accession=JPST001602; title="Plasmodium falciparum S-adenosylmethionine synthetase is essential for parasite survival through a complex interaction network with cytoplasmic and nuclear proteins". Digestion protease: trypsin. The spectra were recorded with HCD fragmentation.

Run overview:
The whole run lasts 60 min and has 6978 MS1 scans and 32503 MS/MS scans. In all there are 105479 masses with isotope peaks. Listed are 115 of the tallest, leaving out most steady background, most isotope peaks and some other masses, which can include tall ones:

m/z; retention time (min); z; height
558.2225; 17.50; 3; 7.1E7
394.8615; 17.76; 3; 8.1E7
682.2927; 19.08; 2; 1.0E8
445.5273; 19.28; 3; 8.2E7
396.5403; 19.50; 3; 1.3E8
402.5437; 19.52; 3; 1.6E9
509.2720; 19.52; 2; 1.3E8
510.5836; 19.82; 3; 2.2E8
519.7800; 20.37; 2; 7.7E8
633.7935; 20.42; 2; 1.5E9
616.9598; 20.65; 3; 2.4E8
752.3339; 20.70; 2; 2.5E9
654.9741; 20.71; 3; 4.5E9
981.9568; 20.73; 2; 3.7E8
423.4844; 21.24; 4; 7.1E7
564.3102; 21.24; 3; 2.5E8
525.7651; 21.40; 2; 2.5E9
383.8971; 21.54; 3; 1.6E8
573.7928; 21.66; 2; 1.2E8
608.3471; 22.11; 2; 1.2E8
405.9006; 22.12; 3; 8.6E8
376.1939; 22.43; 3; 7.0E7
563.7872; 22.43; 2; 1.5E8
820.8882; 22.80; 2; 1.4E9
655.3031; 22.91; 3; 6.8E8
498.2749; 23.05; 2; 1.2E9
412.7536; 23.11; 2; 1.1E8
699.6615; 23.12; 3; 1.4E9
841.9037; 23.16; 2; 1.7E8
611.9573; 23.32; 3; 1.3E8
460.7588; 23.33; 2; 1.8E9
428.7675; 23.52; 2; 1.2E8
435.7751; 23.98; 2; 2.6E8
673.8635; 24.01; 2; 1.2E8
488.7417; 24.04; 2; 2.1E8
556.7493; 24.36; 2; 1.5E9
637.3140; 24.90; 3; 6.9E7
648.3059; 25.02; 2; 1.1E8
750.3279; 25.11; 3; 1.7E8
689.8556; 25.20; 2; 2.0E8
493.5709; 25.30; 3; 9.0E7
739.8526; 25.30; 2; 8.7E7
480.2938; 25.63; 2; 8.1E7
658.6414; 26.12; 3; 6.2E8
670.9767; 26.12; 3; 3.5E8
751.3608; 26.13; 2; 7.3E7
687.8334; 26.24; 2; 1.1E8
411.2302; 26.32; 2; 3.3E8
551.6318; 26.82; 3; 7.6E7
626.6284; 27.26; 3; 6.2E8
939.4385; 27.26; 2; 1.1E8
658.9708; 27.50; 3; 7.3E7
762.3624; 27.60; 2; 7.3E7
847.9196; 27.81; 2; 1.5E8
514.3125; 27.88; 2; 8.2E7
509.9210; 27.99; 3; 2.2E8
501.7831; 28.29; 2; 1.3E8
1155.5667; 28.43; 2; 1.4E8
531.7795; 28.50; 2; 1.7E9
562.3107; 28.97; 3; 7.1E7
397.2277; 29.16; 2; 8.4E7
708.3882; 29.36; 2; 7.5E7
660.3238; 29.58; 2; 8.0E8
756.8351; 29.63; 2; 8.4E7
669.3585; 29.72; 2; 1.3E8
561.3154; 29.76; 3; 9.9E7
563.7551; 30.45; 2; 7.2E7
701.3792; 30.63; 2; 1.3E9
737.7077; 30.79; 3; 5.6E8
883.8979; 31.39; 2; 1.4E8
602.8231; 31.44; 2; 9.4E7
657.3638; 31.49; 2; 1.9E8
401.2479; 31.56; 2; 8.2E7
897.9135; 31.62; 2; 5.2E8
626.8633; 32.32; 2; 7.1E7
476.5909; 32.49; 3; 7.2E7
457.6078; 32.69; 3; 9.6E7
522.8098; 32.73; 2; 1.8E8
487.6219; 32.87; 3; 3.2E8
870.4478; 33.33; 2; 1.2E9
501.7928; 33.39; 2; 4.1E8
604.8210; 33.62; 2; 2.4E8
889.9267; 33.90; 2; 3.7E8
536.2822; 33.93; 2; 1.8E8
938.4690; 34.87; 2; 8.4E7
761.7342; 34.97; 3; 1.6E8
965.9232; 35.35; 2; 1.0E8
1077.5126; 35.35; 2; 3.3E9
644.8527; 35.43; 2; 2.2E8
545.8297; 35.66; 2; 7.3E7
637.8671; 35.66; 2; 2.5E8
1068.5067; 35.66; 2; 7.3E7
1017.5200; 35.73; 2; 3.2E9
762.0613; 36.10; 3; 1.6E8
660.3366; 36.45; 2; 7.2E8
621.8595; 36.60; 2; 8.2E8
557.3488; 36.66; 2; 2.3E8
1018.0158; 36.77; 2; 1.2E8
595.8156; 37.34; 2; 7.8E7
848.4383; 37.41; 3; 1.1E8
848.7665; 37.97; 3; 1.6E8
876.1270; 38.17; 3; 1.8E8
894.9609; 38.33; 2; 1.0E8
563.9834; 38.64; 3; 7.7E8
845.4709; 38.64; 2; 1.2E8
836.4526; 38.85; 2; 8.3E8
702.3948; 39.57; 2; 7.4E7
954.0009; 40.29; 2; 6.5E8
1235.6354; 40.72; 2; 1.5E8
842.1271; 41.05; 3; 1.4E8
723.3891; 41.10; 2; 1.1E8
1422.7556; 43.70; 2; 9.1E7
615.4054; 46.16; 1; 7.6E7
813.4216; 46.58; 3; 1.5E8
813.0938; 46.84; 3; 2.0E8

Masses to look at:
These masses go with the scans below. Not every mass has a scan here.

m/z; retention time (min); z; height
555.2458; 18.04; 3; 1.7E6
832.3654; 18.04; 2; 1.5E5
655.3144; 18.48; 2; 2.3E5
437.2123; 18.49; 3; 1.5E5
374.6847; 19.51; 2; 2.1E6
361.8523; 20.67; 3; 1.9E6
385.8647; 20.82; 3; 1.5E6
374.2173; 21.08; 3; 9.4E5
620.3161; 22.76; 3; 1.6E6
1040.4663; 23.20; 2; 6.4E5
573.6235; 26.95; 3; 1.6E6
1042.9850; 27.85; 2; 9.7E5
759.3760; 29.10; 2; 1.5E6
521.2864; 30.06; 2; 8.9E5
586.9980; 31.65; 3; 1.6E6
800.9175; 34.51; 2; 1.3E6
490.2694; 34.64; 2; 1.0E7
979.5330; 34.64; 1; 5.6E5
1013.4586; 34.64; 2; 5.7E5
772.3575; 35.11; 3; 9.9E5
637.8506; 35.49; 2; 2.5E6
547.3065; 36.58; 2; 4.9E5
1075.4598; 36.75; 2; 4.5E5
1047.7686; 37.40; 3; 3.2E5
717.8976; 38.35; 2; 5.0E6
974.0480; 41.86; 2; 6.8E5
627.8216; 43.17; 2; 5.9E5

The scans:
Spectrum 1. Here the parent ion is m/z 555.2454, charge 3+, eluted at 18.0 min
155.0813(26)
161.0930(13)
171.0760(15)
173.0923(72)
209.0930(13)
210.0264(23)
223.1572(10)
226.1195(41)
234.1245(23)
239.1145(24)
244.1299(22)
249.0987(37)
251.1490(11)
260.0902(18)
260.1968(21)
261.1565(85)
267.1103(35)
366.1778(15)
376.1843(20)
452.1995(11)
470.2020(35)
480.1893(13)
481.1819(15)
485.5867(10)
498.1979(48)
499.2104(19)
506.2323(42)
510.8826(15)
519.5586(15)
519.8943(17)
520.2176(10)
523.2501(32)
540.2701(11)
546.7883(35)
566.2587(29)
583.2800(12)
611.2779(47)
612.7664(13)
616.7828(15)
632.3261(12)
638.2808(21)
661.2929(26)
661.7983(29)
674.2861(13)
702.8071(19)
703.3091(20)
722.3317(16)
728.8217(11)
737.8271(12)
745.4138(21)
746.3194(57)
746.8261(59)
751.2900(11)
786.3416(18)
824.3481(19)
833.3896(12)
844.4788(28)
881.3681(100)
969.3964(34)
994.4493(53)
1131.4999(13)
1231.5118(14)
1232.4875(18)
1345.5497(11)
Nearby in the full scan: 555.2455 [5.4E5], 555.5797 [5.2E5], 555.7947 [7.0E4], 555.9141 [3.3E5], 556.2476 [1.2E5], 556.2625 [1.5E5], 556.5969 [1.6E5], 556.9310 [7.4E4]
Proposed sequence: ATSGDTHLGGEDFDNK
Certainty: 99%
Fragment annotation: 155.0813 is b2-H2O, 173.0923 is b2, 244.1299 is y2-NH3, 260.0902 is SGD internal, 261.1565 is y2, 376.1843 is y3, 523.2501 is y4, 566.2587 is y10^2+, 616.7828 is y11^2+, 638.2808 is y5, 702.8071 is y13^2+, 703.3091 is y13^2+ iso1, 746.3194 is y14^2+, 746.8261 is y14^2+ iso1, 824.3481 is y7, 881.3681 is y8, 994.4493 is y9, 1131.4999 is y10

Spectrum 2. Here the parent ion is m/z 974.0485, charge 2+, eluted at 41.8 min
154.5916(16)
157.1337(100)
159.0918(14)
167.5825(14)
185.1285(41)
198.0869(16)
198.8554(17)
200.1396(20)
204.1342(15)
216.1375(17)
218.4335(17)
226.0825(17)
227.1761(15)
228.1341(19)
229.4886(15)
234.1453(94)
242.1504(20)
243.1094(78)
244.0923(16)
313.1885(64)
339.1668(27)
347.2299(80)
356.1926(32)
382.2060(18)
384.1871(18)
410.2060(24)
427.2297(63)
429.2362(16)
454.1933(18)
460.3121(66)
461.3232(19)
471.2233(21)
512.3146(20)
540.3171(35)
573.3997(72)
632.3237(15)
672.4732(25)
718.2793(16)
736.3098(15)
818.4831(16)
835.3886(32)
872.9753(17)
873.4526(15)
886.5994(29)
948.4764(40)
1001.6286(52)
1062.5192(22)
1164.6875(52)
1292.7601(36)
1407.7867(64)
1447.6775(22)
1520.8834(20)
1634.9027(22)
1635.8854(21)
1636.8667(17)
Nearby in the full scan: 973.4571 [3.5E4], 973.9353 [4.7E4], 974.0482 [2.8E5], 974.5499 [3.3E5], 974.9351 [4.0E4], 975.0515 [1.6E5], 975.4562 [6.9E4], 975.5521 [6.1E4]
Proposed sequence: AIQNLDQYDTLVIIISK
Certainty: 99%
Fragment annotation: 157.1337 is a2, 185.1285 is b2, 200.1396 is NL-CO internal, 216.1375 is y2-H2O, 227.1761 is II internal, 228.1341 is NL internal, 234.1453 is y2, 242.1504 is IQ internal, 243.1094 is QN internal, 244.0923 is DQ internal, 313.1885 is b3, 347.2299 is y3, 356.1926 is IQN internal, 410.2060 is b4-NH3, 427.2297 is b4, 429.2362 is DTLV internal, 460.3121 is y4, 471.2233 is QNLD internal, 540.3171 is b5, 573.3997 is y5, 672.4732 is y6, 872.9753 is y15-H2O^2+, 886.5994 is y8, 1001.6286 is y9, 1164.6875 is y10, 1292.7601 is y11, 1407.7867 is y12, 1520.8834 is y13, 1634.9027 is y14

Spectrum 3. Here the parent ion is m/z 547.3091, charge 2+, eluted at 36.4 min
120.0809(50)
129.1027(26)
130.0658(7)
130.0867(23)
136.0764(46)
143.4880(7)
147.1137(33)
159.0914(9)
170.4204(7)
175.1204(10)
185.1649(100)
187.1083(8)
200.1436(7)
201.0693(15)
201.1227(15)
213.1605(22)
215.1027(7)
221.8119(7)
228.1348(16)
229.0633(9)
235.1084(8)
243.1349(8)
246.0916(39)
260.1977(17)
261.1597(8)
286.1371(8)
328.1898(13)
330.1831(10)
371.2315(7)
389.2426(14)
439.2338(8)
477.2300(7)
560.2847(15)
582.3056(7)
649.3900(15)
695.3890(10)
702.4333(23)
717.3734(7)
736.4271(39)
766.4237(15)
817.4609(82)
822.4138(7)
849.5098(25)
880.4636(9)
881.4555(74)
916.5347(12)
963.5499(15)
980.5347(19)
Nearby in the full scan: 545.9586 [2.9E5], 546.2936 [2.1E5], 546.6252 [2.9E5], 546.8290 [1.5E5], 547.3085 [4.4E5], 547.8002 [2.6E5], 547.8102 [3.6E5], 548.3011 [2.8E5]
Proposed sequence: IVDALM(ox)IFR
Certainty: 99%
Fragment annotation: 120.0809 is imm F, 175.1204 is y1, 185.1649 is a2, 213.1605 is b2, 328.1898 is b3, 582.3056 is y4, 695.3890 is y5, 702.4333 is y6-CH4SO, 766.4237 is y6, 817.4609 is y7-CH4SO, 881.4555 is y7, 980.5347 is y8

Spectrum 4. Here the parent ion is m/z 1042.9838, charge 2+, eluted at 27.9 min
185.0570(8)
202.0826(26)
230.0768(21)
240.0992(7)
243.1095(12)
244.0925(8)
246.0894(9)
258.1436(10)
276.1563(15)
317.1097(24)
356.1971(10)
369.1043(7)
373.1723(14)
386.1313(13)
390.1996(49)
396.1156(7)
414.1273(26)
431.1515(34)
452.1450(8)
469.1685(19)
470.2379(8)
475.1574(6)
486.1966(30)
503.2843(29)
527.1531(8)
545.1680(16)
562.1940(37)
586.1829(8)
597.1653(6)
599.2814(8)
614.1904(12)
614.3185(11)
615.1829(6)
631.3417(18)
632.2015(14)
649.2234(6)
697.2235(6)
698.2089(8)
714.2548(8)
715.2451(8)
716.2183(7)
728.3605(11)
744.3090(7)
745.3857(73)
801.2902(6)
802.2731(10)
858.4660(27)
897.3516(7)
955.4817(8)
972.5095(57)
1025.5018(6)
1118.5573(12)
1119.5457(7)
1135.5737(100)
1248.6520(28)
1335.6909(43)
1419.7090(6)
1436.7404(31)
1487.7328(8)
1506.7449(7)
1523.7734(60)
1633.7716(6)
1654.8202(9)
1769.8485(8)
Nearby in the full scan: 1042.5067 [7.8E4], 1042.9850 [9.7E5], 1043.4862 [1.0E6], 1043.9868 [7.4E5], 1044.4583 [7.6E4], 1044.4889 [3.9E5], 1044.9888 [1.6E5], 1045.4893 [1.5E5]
Proposed sequence: SNDNMSTSIYNINQINEK
Certainty: 99%
Fragment annotation: 185.0570 is b2-NH3, 202.0826 is b2, 230.0768 is ND internal, 243.1095 is NQ internal, 244.0925 is NE internal, 246.0894 is NM internal, 258.1436 is y2-H2O, 276.1563 is y2, 317.1097 is b3, 373.1723 is y3-NH3, 390.1996 is y3, 414.1273 is b4-NH3, 431.1515 is b4, 470.2379 is NINQ internal, 503.2843 is y4, 545.1680 is b5-NH3, 562.1940 is b5, 614.3185 is y5-NH3, 631.3417 is y5, 632.2015 is b6-NH3, 649.2234 is b6, 728.3605 is y6-NH3, 745.3857 is y6, 858.4660 is y7, 955.4817 is y8-NH3, 972.5095 is y8, 1118.5573 is y9-NH3, 1135.5737 is y9, 1248.6520 is y10, 1335.6909 is y11, 1419.7090 is y12-NH3, 1436.7404 is y12, 1506.7449 is y13-NH3, 1523.7734 is y13, 1654.8202 is y14

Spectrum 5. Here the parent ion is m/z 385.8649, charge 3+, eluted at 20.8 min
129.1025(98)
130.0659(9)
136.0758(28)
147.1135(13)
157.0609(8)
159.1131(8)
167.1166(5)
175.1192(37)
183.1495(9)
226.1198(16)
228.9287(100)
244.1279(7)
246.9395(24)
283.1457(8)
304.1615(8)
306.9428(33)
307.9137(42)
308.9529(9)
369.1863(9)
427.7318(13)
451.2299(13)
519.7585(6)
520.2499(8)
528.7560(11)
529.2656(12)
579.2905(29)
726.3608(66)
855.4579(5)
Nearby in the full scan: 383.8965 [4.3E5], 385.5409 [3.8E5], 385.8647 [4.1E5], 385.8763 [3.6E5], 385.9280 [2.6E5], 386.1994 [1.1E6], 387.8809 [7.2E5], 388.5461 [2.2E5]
Proposed sequence: VSDKFQFER
Certainty: 99%
Fragment annotation: 159.1131 is a2, 175.1192 is y1, 226.1198 is y3^2+, 304.1615 is y2, 427.7318 is y6^2+, 451.2299 is y3, 519.7585 is y8-H2O^2+, 520.2499 is y8-NH3^2+, 528.7560 is y8^2+, 579.2905 is y4, 726.3608 is y5

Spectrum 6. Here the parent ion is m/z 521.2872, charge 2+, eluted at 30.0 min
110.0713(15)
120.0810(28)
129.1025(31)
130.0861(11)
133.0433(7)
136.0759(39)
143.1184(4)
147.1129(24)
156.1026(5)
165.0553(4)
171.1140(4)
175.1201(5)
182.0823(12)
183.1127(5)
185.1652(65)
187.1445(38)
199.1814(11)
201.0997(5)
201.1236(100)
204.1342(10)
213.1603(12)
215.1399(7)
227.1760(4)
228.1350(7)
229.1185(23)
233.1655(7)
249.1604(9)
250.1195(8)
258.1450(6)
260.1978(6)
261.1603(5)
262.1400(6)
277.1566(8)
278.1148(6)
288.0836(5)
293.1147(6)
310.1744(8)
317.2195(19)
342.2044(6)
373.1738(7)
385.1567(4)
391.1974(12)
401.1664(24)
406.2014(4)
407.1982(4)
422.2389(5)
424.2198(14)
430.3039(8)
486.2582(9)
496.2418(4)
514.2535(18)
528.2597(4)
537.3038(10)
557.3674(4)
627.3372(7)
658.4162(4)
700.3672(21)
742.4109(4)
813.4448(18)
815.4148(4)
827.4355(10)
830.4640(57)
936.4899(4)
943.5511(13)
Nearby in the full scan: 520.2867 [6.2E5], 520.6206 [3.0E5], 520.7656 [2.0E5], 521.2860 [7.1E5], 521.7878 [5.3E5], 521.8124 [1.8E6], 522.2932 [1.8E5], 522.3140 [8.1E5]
Proposed sequence: DIIYLNYK
Certainty: 99%
Fragment annotation: 129.1025 is y1-H2O, 130.0861 is y1-NH3, 136.0759 is imm Y, 147.1129 is y1, 201.1236 is a2, 229.1185 is b2, 310.1744 is y2, 342.2044 is b3, 391.1974 is YLN internal, 424.2198 is y3, 537.3038 is y4, 700.3672 is y5, 813.4448 is y6
Looks chimeric with: VLGDDIIIGK (2+, m/z 521.81): 204.1342 is y2, 213.1603 is b2, 317.2195 is y3, 430.3039 is y4, 658.4162 is y6, 830.4640 is y8, 943.5511 is y9

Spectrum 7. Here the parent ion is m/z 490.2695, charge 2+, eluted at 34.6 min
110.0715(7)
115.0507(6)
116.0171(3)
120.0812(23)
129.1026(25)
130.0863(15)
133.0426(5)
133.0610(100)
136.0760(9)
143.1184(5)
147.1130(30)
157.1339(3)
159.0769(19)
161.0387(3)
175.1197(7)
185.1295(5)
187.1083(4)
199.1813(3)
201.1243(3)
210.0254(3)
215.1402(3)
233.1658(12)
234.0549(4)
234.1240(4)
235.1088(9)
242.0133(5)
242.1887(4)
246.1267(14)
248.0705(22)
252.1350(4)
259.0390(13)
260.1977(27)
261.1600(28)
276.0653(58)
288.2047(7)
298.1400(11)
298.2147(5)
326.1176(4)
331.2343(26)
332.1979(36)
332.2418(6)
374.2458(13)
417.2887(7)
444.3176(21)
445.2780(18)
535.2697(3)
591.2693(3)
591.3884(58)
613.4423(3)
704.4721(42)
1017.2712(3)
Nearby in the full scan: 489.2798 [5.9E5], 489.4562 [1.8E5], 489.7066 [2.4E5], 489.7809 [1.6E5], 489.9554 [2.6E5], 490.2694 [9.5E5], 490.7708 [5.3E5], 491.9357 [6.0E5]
Proposed sequence: DC(cam)IFLALK
Certainty: 99%
Fragment annotation: 120.0812 is imm F, 129.1026 is y1-H2O, 130.0863 is y1-NH3, 133.0426 is imm C(cam), 147.1130 is y1, 157.1339 is LA-CO internal, 185.1295 is LA internal, 233.1658 is IF-CO internal, 242.1887 is y2-H2O, 248.0705 is a2, 260.1977 is y2, 261.1600 is IF internal, 276.0653 is b2, 298.2147 is LAL internal, 331.2343 is y3, 332.1979 is FLA internal, 374.2458 is IFL internal, 444.3176 is y4, 445.2780 is IFLA internal, 591.3884 is y5, 704.4721 is y6

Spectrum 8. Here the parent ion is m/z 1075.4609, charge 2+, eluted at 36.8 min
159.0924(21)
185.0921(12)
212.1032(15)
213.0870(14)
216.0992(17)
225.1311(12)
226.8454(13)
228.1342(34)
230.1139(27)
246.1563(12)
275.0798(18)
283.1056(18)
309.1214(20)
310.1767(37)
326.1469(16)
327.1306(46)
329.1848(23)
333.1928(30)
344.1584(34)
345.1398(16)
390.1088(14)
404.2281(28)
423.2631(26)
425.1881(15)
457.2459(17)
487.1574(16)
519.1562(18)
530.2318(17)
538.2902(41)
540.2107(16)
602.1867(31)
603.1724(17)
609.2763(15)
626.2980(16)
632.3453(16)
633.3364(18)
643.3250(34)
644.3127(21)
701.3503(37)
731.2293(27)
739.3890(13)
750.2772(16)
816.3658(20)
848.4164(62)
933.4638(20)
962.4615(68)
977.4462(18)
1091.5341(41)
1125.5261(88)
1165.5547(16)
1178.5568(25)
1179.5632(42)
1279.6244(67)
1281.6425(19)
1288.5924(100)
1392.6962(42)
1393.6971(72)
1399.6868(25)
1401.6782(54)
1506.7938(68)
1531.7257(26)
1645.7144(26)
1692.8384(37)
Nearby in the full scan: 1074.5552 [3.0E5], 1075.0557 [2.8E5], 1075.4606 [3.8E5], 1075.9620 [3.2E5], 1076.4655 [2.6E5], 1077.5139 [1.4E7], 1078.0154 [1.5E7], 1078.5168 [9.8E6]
Proposed sequence: ETNC(cam)DELYYNFYDLYK
Certainty: 99%
Fragment annotation: 213.0870 is b2-H2O, 310.1767 is y2, 327.1306 is b3-H2O, 345.1398 is b3, 390.1088 is NC(cam)D internal, 423.2631 is y3, 487.1574 is b4-H2O, 538.2902 is y4, 540.2107 is NFYD internal, 602.1867 is b5-H2O, 603.1724 is b5-NH3, 701.3503 is y5, 731.2293 is b6-H2O, 848.4164 is y6, 962.4615 is y7, 1125.5261 is y8, 1288.5924 is y9, 1401.6782 is y10, 1645.7144 is y12

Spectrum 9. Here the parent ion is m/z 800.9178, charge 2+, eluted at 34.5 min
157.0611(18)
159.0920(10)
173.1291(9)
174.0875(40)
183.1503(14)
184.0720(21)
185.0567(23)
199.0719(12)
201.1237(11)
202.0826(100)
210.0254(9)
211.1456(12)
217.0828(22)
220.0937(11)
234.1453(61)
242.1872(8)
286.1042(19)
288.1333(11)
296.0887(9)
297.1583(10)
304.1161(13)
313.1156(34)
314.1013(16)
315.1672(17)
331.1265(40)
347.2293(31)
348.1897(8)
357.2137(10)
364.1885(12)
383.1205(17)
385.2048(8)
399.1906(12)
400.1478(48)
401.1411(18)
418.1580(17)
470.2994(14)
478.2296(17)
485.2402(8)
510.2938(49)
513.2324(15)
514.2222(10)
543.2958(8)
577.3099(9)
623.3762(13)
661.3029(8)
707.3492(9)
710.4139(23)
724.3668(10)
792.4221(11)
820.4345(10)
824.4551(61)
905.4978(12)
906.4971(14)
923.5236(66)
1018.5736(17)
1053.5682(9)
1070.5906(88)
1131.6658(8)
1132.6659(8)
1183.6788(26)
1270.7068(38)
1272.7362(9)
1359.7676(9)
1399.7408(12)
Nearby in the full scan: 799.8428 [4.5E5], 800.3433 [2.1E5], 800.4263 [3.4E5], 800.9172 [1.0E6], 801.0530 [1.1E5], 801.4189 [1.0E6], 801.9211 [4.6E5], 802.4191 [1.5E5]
Proposed sequence: NSESLFVNSLYISK
Certainty: 99%
Fragment annotation: 173.1291 is SL-CO internal, 174.0875 is a2, 184.0720 is b2-H2O, 185.0567 is b2-NH3, 199.0719 is SE-H2O internal, 201.1237 is SL internal, 202.0826 is b2, 217.0828 is SE internal, 234.1453 is y2, 286.1042 is SES-H2O internal, 297.1583 is NSL-H2O internal, 304.1161 is SES internal, 313.1156 is b3-H2O, 314.1013 is b3-NH3, 315.1672 is NSL internal, 331.1265 is b3, 347.2293 is y3, 348.1897 is SLF internal, 364.1885 is SLY internal, 400.1478 is b4-H2O, 418.1580 is b4, 478.2296 is NSLY internal, 510.2938 is y4, 513.2324 is b5-H2O, 623.3762 is y5, 710.4139 is y6, 824.4551 is y7, 906.4971 is y8-NH3, 923.5236 is y8, 1053.5682 is y9-NH3, 1070.5906 is y9, 1183.6788 is y10, 1270.7068 is y11, 1399.7408 is y12

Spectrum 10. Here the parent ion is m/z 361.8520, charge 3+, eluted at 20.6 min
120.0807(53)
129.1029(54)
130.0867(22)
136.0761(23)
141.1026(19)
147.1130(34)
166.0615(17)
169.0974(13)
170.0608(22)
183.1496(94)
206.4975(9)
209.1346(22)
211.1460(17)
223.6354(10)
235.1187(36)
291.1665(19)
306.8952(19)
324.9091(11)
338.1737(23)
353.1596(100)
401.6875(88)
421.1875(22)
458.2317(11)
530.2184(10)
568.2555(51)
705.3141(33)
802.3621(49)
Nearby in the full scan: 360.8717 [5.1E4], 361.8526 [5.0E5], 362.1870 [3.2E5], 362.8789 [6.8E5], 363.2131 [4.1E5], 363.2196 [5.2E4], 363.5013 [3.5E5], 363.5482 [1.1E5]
Proposed sequence: APLPHFNC(cam)K
Certainty: 99%
Fragment annotation: 120.0807 is imm F, 129.1029 is y1-H2O, 130.0867 is y1-NH3, 141.1026 is a2, 147.1130 is y1, 169.0974 is b2, 183.1496 is PL-CO internal, 211.1460 is PL internal, 235.1187 is PH internal, 338.1737 is y8^3+, 353.1596 is y5^2+, 401.6875 is y6^2+, 421.1875 is y3, 458.2317 is y7^2+, 568.2555 is y4, 705.3141 is y5, 802.3621 is y6

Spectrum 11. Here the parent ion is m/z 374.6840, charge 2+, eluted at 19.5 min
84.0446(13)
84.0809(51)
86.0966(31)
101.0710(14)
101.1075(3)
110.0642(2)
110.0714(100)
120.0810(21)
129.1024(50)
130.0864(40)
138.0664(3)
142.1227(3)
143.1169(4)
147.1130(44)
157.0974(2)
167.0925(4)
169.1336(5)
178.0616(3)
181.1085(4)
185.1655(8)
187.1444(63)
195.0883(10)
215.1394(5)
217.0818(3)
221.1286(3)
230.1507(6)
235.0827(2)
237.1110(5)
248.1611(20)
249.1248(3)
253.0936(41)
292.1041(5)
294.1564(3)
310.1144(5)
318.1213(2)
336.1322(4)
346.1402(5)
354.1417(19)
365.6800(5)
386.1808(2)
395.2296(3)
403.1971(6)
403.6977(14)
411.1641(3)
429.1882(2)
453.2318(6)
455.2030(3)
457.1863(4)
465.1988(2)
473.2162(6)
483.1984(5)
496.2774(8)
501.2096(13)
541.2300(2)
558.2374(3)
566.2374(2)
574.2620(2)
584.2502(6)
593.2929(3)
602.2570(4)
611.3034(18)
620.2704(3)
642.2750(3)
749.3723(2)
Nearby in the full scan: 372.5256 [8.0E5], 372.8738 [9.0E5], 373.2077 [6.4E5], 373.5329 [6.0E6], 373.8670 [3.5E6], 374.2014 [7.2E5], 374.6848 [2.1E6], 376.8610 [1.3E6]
Proposed sequence: no peptide assigned

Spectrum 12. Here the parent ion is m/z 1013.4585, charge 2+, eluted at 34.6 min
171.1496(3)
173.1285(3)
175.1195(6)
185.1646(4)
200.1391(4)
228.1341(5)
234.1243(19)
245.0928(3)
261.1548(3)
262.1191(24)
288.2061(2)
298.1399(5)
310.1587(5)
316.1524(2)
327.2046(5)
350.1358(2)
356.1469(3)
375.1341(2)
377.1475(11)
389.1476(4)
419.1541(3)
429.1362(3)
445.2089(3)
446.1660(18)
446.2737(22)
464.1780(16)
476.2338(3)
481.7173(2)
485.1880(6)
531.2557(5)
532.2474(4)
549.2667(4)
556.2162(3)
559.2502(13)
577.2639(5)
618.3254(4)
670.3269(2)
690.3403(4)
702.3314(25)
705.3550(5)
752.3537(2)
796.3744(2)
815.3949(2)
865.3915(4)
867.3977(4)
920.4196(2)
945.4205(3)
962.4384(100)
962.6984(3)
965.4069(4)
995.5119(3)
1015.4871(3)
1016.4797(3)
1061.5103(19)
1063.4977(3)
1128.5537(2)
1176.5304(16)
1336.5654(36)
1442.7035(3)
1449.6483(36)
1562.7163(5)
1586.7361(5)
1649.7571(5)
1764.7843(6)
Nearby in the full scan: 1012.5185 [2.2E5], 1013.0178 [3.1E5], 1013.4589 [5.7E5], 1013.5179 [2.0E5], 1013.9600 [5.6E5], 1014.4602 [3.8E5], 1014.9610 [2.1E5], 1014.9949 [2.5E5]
Proposed sequence: NFDSILC(cam)DVPC(cam)SGDGTLR
Certainty: 99%
Fragment annotation: 175.1195 is y1, 234.1243 is a2, 245.0928 is b2-NH3, 262.1191 is b2, 288.2061 is y2, 298.1399 is DSI-H2O internal, 316.1524 is DSI internal, 350.1358 is FDS internal, 375.1341 is C(cam)DV internal, 377.1475 is b3, 389.1476 is LC(cam)D internal, 446.1660 is b4-H2O, 446.2737 is y4, 464.1780 is b4, 481.7173 is y9^2+, 531.2557 is y10^2+, 549.2667 is a5, 559.2502 is b5-H2O, 577.2639 is b5, 618.3254 is y6, 690.3403 is b6, 705.3550 is y7, 865.3915 is y8, 945.4205 is y9-NH3, 962.4384 is y9, 965.4069 is b8, 1061.5103 is y10, 1176.5304 is y11, 1336.5654 is y12, 1449.6483 is y13, 1562.7163 is y14, 1649.7571 is y15, 1764.7843 is y16

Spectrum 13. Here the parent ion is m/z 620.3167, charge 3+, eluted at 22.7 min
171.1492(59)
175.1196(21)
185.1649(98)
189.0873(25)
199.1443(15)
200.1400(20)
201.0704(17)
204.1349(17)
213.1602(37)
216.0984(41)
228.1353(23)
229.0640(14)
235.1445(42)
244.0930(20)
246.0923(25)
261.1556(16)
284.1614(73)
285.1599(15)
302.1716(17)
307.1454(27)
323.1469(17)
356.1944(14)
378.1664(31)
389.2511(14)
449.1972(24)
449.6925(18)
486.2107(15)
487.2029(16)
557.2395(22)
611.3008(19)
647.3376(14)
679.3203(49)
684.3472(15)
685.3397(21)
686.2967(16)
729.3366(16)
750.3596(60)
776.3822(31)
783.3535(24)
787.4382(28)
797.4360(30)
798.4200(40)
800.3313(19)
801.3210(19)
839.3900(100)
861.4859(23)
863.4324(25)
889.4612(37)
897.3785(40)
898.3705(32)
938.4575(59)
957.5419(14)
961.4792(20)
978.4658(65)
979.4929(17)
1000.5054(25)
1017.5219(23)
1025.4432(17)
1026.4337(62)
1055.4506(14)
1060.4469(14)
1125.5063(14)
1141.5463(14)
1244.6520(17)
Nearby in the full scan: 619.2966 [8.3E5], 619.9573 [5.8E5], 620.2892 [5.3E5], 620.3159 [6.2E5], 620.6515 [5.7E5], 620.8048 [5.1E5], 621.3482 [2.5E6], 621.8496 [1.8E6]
Proposed sequence: MNQQINIQLEEEKNK
Certainty: 90%
Fragment annotation: 229.0640 is b2-NH3, 246.0923 is b2, 261.1556 is y2, 389.2511 is y3, 647.3376 is y5, 729.3366 is b6, 776.3822 is y6, 798.4200 is y13-H2O^2+, 889.4612 is y7, 1000.5054 is y8-NH3, 1017.5219 is y8, 1244.6520 is y10

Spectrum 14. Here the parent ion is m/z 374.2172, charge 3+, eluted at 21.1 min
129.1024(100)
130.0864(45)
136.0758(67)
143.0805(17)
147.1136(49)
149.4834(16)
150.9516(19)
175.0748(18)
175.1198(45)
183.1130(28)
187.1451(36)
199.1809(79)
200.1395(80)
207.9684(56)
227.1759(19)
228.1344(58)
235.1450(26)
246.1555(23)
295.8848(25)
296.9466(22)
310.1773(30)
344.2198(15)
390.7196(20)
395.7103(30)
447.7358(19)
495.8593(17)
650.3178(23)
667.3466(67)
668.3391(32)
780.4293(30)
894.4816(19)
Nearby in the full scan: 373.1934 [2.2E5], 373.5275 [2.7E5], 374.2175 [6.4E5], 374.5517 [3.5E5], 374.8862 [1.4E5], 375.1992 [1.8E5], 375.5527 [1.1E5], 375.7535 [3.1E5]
Proposed sequence: LINLNDKYK
Certainty: 90%
Other possibilities: IINIKNYDK, probability 5%
Fragment annotation, taking the likeliest candidate: 129.1024 is y1-H2O, 130.0864 is y1-NH3, 136.0758 is imm Y, 147.1136 is y1, 199.1809 is a2, 200.1395 is IN-CO internal, 227.1759 is b2, 228.1344 is IN internal, 310.1773 is y2, 390.7196 is y6^2+, 447.7358 is y7^2+, 650.3178 is y5-NH3, 667.3466 is y5, 780.4293 is y6, 894.4816 is y7

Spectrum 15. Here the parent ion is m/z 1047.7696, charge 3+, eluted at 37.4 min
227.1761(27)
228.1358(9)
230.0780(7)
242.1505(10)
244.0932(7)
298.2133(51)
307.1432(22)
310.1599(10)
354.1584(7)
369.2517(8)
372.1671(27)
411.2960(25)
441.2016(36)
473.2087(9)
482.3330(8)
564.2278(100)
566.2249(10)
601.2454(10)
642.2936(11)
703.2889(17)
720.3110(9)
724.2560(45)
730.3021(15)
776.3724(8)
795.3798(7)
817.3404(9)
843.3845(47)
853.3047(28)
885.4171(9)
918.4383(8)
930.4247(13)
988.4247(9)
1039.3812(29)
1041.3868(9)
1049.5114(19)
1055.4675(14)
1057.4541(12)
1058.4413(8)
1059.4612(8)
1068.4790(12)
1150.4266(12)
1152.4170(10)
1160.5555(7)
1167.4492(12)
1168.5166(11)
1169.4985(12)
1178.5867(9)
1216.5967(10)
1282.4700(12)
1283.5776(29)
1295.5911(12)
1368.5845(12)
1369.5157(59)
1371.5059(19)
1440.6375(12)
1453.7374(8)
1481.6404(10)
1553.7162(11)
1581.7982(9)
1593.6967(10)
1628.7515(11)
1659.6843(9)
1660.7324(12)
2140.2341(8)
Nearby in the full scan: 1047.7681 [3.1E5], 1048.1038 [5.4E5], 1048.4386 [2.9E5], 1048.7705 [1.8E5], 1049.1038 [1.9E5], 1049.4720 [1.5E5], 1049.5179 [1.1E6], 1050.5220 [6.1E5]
Proposed sequence: SFHPTC(cam)LPDLDFDNISDQWEC(cam)PC(cam)C(cam)K
Certainty: 99%
Fragment annotation: 228.1358 is NI internal, 230.0780 is DN internal, 244.0932 is DQ internal, 307.1432 is y2, 354.1584 is b3-H2O, 372.1671 is b3, 441.2016 is PDLD internal, 564.2278 is y4, 642.2936 is b11^2+, 724.2560 is y5, 730.3021 is b6, 843.3845 is b7, 853.3047 is y6, 930.4247 is b16^2+, 1039.3812 is y7, 1055.4675 is b9, 1150.4266 is y8-NH3, 1167.4492 is y8, 1282.4700 is y9, 1283.5776 is b11, 1369.5157 is y10

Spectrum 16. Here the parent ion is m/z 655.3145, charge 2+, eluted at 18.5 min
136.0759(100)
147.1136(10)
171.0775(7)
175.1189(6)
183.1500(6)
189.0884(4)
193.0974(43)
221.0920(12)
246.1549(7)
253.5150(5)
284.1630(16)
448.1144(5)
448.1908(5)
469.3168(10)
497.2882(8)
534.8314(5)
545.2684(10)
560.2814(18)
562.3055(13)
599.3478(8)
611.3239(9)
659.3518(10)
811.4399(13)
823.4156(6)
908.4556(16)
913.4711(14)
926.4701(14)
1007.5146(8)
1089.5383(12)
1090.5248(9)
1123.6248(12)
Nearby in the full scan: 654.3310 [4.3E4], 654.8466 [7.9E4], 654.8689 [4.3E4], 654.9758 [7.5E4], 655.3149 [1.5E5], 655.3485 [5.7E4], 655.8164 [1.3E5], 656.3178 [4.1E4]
Proposed sequence: GYYDSINHNVK
Certainty: 99%
Fragment annotation: 136.0759 is imm Y, 147.1136 is y1, 193.0974 is a2, 221.0920 is b2, 497.2882 is y4, 545.2684 is y9^2+, 611.3239 is y5, 811.4399 is y7, 908.4556 is y8-H2O, 926.4701 is y8, 1089.5383 is y9

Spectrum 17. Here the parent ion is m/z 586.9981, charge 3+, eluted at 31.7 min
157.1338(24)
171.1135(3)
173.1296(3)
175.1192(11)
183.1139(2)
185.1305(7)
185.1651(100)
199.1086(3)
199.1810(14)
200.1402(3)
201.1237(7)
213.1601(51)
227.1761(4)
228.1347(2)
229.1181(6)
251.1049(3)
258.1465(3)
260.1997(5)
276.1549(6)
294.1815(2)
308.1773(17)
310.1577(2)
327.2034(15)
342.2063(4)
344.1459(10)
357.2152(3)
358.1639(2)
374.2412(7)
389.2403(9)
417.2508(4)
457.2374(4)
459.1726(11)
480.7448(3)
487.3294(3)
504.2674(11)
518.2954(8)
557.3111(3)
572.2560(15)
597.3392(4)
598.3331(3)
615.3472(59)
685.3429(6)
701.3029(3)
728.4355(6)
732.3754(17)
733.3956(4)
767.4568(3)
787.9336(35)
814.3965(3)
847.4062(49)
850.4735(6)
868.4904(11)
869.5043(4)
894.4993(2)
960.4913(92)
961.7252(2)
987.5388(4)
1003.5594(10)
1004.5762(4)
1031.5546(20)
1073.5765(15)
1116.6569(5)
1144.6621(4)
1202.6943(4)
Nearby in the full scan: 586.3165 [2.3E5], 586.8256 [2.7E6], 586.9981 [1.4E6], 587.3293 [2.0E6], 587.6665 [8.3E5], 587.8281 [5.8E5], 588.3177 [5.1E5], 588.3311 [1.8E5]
Proposed sequence: ALSERPLTYLPTIER
Certainty: 99%
Fragment annotation: 157.1338 is a2, 175.1192 is y1, 185.1305 is b2, 308.1773 is y5^2+, 417.2508 is y3, 518.2954 is y4, 557.3111 is b5, 597.3392 is y5-H2O, 615.3472 is y5, 728.4355 is y6, 787.9336 is y13^2+, 850.4735 is b8-H2O, 868.4904 is b8, 1003.5594 is a9, 1031.5546 is b9, 1202.6943 is y10
Looks chimeric with: VLLDDIDIEK (2+, m/z 586.83): 213.1601 is b2, 276.1549 is y2, 389.2403 is y3, 504.2674 is y4, 732.3754 is y6, 847.4062 is y7, 960.4913 is y8, 1073.5765 is y9

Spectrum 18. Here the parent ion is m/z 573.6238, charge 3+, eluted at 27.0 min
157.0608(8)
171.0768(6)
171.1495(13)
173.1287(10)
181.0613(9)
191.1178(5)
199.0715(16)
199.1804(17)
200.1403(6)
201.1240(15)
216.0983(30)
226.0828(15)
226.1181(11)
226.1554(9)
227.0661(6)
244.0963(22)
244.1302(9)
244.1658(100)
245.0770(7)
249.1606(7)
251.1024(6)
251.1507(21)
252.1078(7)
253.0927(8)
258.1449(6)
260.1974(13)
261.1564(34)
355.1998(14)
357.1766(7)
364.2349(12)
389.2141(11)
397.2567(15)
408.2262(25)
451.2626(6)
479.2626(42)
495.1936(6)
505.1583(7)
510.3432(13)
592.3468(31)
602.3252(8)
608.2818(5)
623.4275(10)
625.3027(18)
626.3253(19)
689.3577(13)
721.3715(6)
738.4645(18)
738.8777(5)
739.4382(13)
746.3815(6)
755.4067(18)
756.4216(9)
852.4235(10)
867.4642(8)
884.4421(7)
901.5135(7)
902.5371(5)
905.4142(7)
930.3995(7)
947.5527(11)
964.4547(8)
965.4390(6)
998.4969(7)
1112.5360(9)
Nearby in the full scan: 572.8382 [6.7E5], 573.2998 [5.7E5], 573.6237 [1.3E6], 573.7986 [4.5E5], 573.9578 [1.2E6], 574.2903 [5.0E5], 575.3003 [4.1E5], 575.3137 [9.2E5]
Proposed sequence: NELIHNNEYLAFNK
Certainty: 99%
Fragment annotation: 216.0983 is a2, 226.0828 is b2-H2O, 227.0661 is b2-NH3, 244.0963 is b2, 244.1302 is y2-NH3, 261.1564 is y2, 357.1766 is b3, 364.2349 is LIH internal, 408.2262 is y3, 479.2626 is y4, 495.1936 is HNNE internal, 592.3468 is y5, 625.3027 is y10^2+, 721.3715 is b6, 755.4067 is y6, 884.4421 is y7, 964.4547 is b8, 998.4969 is y8, 1112.5360 is y9
Looks chimeric with: IIDHFLQYSNVNQK (3+, m/z 573.64): 389.2141 is y3, 602.3252 is y5, 689.3577 is y6, 852.4235 is y7

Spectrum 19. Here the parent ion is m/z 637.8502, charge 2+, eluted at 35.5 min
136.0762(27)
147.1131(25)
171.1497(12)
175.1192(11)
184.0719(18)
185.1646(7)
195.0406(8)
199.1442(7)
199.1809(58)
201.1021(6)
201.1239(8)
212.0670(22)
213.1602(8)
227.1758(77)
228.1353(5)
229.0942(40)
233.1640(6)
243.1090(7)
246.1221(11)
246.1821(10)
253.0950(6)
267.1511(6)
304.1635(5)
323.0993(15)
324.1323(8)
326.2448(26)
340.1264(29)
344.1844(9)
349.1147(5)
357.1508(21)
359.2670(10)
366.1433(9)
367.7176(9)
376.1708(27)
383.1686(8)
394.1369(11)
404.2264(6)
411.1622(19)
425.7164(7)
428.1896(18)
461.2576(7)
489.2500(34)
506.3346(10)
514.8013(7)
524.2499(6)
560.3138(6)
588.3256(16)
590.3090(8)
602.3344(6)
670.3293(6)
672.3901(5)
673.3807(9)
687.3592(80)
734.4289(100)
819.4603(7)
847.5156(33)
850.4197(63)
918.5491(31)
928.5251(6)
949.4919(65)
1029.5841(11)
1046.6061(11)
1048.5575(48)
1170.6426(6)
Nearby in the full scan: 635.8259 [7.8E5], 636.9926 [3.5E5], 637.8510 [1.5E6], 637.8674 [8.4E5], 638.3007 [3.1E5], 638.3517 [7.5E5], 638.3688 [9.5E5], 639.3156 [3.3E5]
Proposed sequence: NNQALPMFLVK
Certainty: 99%
Fragment annotation: 147.1131 is y1, 212.0670 is b2-NH3, 229.0942 is b2, 246.1821 is y2, 340.1264 is b3-NH3, 357.1508 is b3, 359.2670 is y3, 367.7176 is y6^2+, 376.1708 is PMF internal, 411.1622 is b4-NH3, 428.1896 is b4, 489.2500 is LPMF internal, 506.3346 is y4, 524.2499 is b5-NH3, 588.3256 is PMFLV internal, 734.4289 is y6, 847.5156 is y7, 918.5491 is y8, 1029.5841 is y9-NH3, 1046.6061 is y9

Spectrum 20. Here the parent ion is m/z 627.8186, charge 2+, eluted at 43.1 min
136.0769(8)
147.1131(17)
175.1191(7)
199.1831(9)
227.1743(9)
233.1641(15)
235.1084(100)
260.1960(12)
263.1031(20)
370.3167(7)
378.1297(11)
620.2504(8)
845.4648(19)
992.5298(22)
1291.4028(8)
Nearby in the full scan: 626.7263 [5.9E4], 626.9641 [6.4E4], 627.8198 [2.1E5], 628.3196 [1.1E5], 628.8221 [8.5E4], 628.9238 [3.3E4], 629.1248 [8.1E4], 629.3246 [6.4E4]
Proposed sequence: DFFDDLIEIK
Certainty: 90%
Fragment annotation: 147.1131 is y1, 199.1831 is LI-CO internal, 227.1743 is LI internal, 235.1084 is a2, 260.1960 is y2, 263.1031 is b2, 378.1297 is FDD internal, 845.4648 is y7, 992.5298 is y8

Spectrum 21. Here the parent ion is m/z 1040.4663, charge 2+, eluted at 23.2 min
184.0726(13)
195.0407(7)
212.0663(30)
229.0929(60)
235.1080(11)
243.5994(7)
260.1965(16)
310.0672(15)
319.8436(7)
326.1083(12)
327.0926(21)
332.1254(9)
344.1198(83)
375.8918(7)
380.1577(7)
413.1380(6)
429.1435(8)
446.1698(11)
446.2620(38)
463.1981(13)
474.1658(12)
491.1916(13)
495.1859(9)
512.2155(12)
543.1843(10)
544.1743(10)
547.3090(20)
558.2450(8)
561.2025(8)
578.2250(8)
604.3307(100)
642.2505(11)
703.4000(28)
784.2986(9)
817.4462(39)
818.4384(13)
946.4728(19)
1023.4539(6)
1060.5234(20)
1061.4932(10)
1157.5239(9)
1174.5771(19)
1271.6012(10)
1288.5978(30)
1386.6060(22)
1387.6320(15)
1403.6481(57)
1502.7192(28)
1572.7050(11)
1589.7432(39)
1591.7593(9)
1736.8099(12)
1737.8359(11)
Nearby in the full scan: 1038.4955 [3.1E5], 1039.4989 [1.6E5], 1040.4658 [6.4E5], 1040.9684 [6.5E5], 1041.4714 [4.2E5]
Proposed sequence: NNDFSVDNNNENVGTGEIK
Certainty: 99%
Fragment annotation: 212.0663 is b2-NH3, 229.0929 is b2, 235.1080 is FS internal, 260.1965 is y2, 326.1083 is b3-H2O, 327.0926 is b3-NH3, 344.1198 is b3, 446.2620 is y4, 474.1658 is b4-NH3, 491.1916 is b4, 547.3090 is y5, 561.2025 is b5-NH3, 578.2250 is b5, 604.3307 is y6, 703.4000 is y7, 817.4462 is y8, 946.4728 is y9, 1060.5234 is y10, 1157.5239 is y11-NH3, 1174.5771 is y11, 1271.6012 is y12-NH3, 1288.5978 is y12, 1386.6060 is y13-NH3, 1403.6481 is y13, 1502.7192 is y14, 1572.7050 is y15-NH3, 1589.7432 is y15, 1736.8099 is y16

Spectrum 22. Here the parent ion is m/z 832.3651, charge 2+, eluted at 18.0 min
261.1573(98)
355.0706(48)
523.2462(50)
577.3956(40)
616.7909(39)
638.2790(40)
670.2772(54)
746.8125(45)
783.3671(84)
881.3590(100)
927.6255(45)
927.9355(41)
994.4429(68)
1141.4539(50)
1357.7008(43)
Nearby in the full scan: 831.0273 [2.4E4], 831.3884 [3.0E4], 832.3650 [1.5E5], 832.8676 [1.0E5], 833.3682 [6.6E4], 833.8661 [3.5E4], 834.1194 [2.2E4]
The same neutral mass as scan 1, at another charge and at about the same time. Shared peaks include scan 1's y2, y4, y5, y8, y9 and y11^2+.
Proposed sequence: ATSGDTHLGGEDFDNK
Certainty: 90%
Fragment annotation: 261.1573 is y2, 523.2462 is y4, 616.7909 is y11^2+, 638.2790 is y5, 670.2772 is b7, 783.3671 is b8, 881.3590 is y8, 994.4429 is y9, 1141.4539 is b12

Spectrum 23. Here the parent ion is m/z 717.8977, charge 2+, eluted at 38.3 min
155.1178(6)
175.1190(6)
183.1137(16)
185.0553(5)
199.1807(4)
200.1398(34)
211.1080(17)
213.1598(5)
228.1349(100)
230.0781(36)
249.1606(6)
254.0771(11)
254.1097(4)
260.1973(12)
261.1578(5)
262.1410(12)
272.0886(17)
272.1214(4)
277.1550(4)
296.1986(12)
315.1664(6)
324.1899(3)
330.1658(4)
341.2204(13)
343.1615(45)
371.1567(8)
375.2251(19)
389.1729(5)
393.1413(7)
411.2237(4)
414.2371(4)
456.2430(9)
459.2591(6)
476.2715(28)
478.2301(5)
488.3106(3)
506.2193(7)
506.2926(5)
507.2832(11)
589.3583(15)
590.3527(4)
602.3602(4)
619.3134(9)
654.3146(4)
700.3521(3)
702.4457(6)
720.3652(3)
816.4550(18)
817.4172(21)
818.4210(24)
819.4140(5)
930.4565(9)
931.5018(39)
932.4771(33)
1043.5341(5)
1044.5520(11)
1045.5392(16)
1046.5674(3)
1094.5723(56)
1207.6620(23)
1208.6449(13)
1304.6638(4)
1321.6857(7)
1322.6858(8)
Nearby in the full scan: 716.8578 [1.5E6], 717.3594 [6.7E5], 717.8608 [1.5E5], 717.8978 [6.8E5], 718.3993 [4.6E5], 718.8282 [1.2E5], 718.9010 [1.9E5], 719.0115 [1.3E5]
Proposed sequence: INIYDNIISEIK
Certainty: 99%
Fragment annotation: 200.1398 is a2, 211.1080 is b2-NH3, 228.1349 is b2, 230.0781 is DN internal, 249.1606 is IY-CO internal, 260.1973 is y2, 277.1550 is IY internal, 324.1899 is b3-NH3, 330.1658 is ISE internal, 341.2204 is b3, 343.1615 is DNI internal, 393.1413 is YDN internal, 476.2715 is y4, 589.3583 is y5, 619.3134 is b5, 702.4457 is y6, 931.5018 is y8, 1046.5674 is b9, 1094.5723 is y9, 1207.6620 is y10, 1304.6638 is y11-NH3, 1321.6857 is y11, 1322.6858 is y11 iso1

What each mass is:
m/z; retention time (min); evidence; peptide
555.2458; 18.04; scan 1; ATSGDTHLGGEDFDNK
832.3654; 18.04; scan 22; ATSGDTHLGGEDFDNK
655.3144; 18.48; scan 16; GYYDSINHNVK
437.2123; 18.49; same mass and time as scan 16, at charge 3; GYYDSINHNVK
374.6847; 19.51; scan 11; unknown
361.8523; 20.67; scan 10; APLPHFNC(cam)K
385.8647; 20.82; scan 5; VSDKFQFER
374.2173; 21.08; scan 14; LINLNDKYK
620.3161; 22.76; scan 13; MNQQINIQLEEEKNK
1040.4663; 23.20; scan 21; NNDFSVDNNNENVGTGEIK
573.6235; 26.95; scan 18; NELIHNNEYLAFNK
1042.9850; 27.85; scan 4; SNDNMSTSIYNINQINEK
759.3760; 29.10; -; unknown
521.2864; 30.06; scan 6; DIIYLNYK
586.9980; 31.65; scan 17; ALSERPLTYLPTIER
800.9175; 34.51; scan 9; NSESLFVNSLYISK
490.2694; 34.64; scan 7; DC(cam)IFLALK
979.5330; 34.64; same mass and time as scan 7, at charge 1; DC(cam)IFLALK
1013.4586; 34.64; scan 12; NFDSILC(cam)DVPC(cam)SGDGTLR
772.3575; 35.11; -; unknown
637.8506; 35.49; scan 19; NNQALPMFLVK
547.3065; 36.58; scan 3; IVDALM(ox)IFR
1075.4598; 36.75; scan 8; ETNC(cam)DELYYNFYDLYK
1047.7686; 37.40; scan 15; SFHPTC(cam)LPDLDFDNISDQWEC(cam)PC(cam)C(cam)K
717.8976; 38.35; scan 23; INIYDNIISEIK
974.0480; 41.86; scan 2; AIQNLDQYDTLVIIISK
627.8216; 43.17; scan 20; DFFDDLIEIK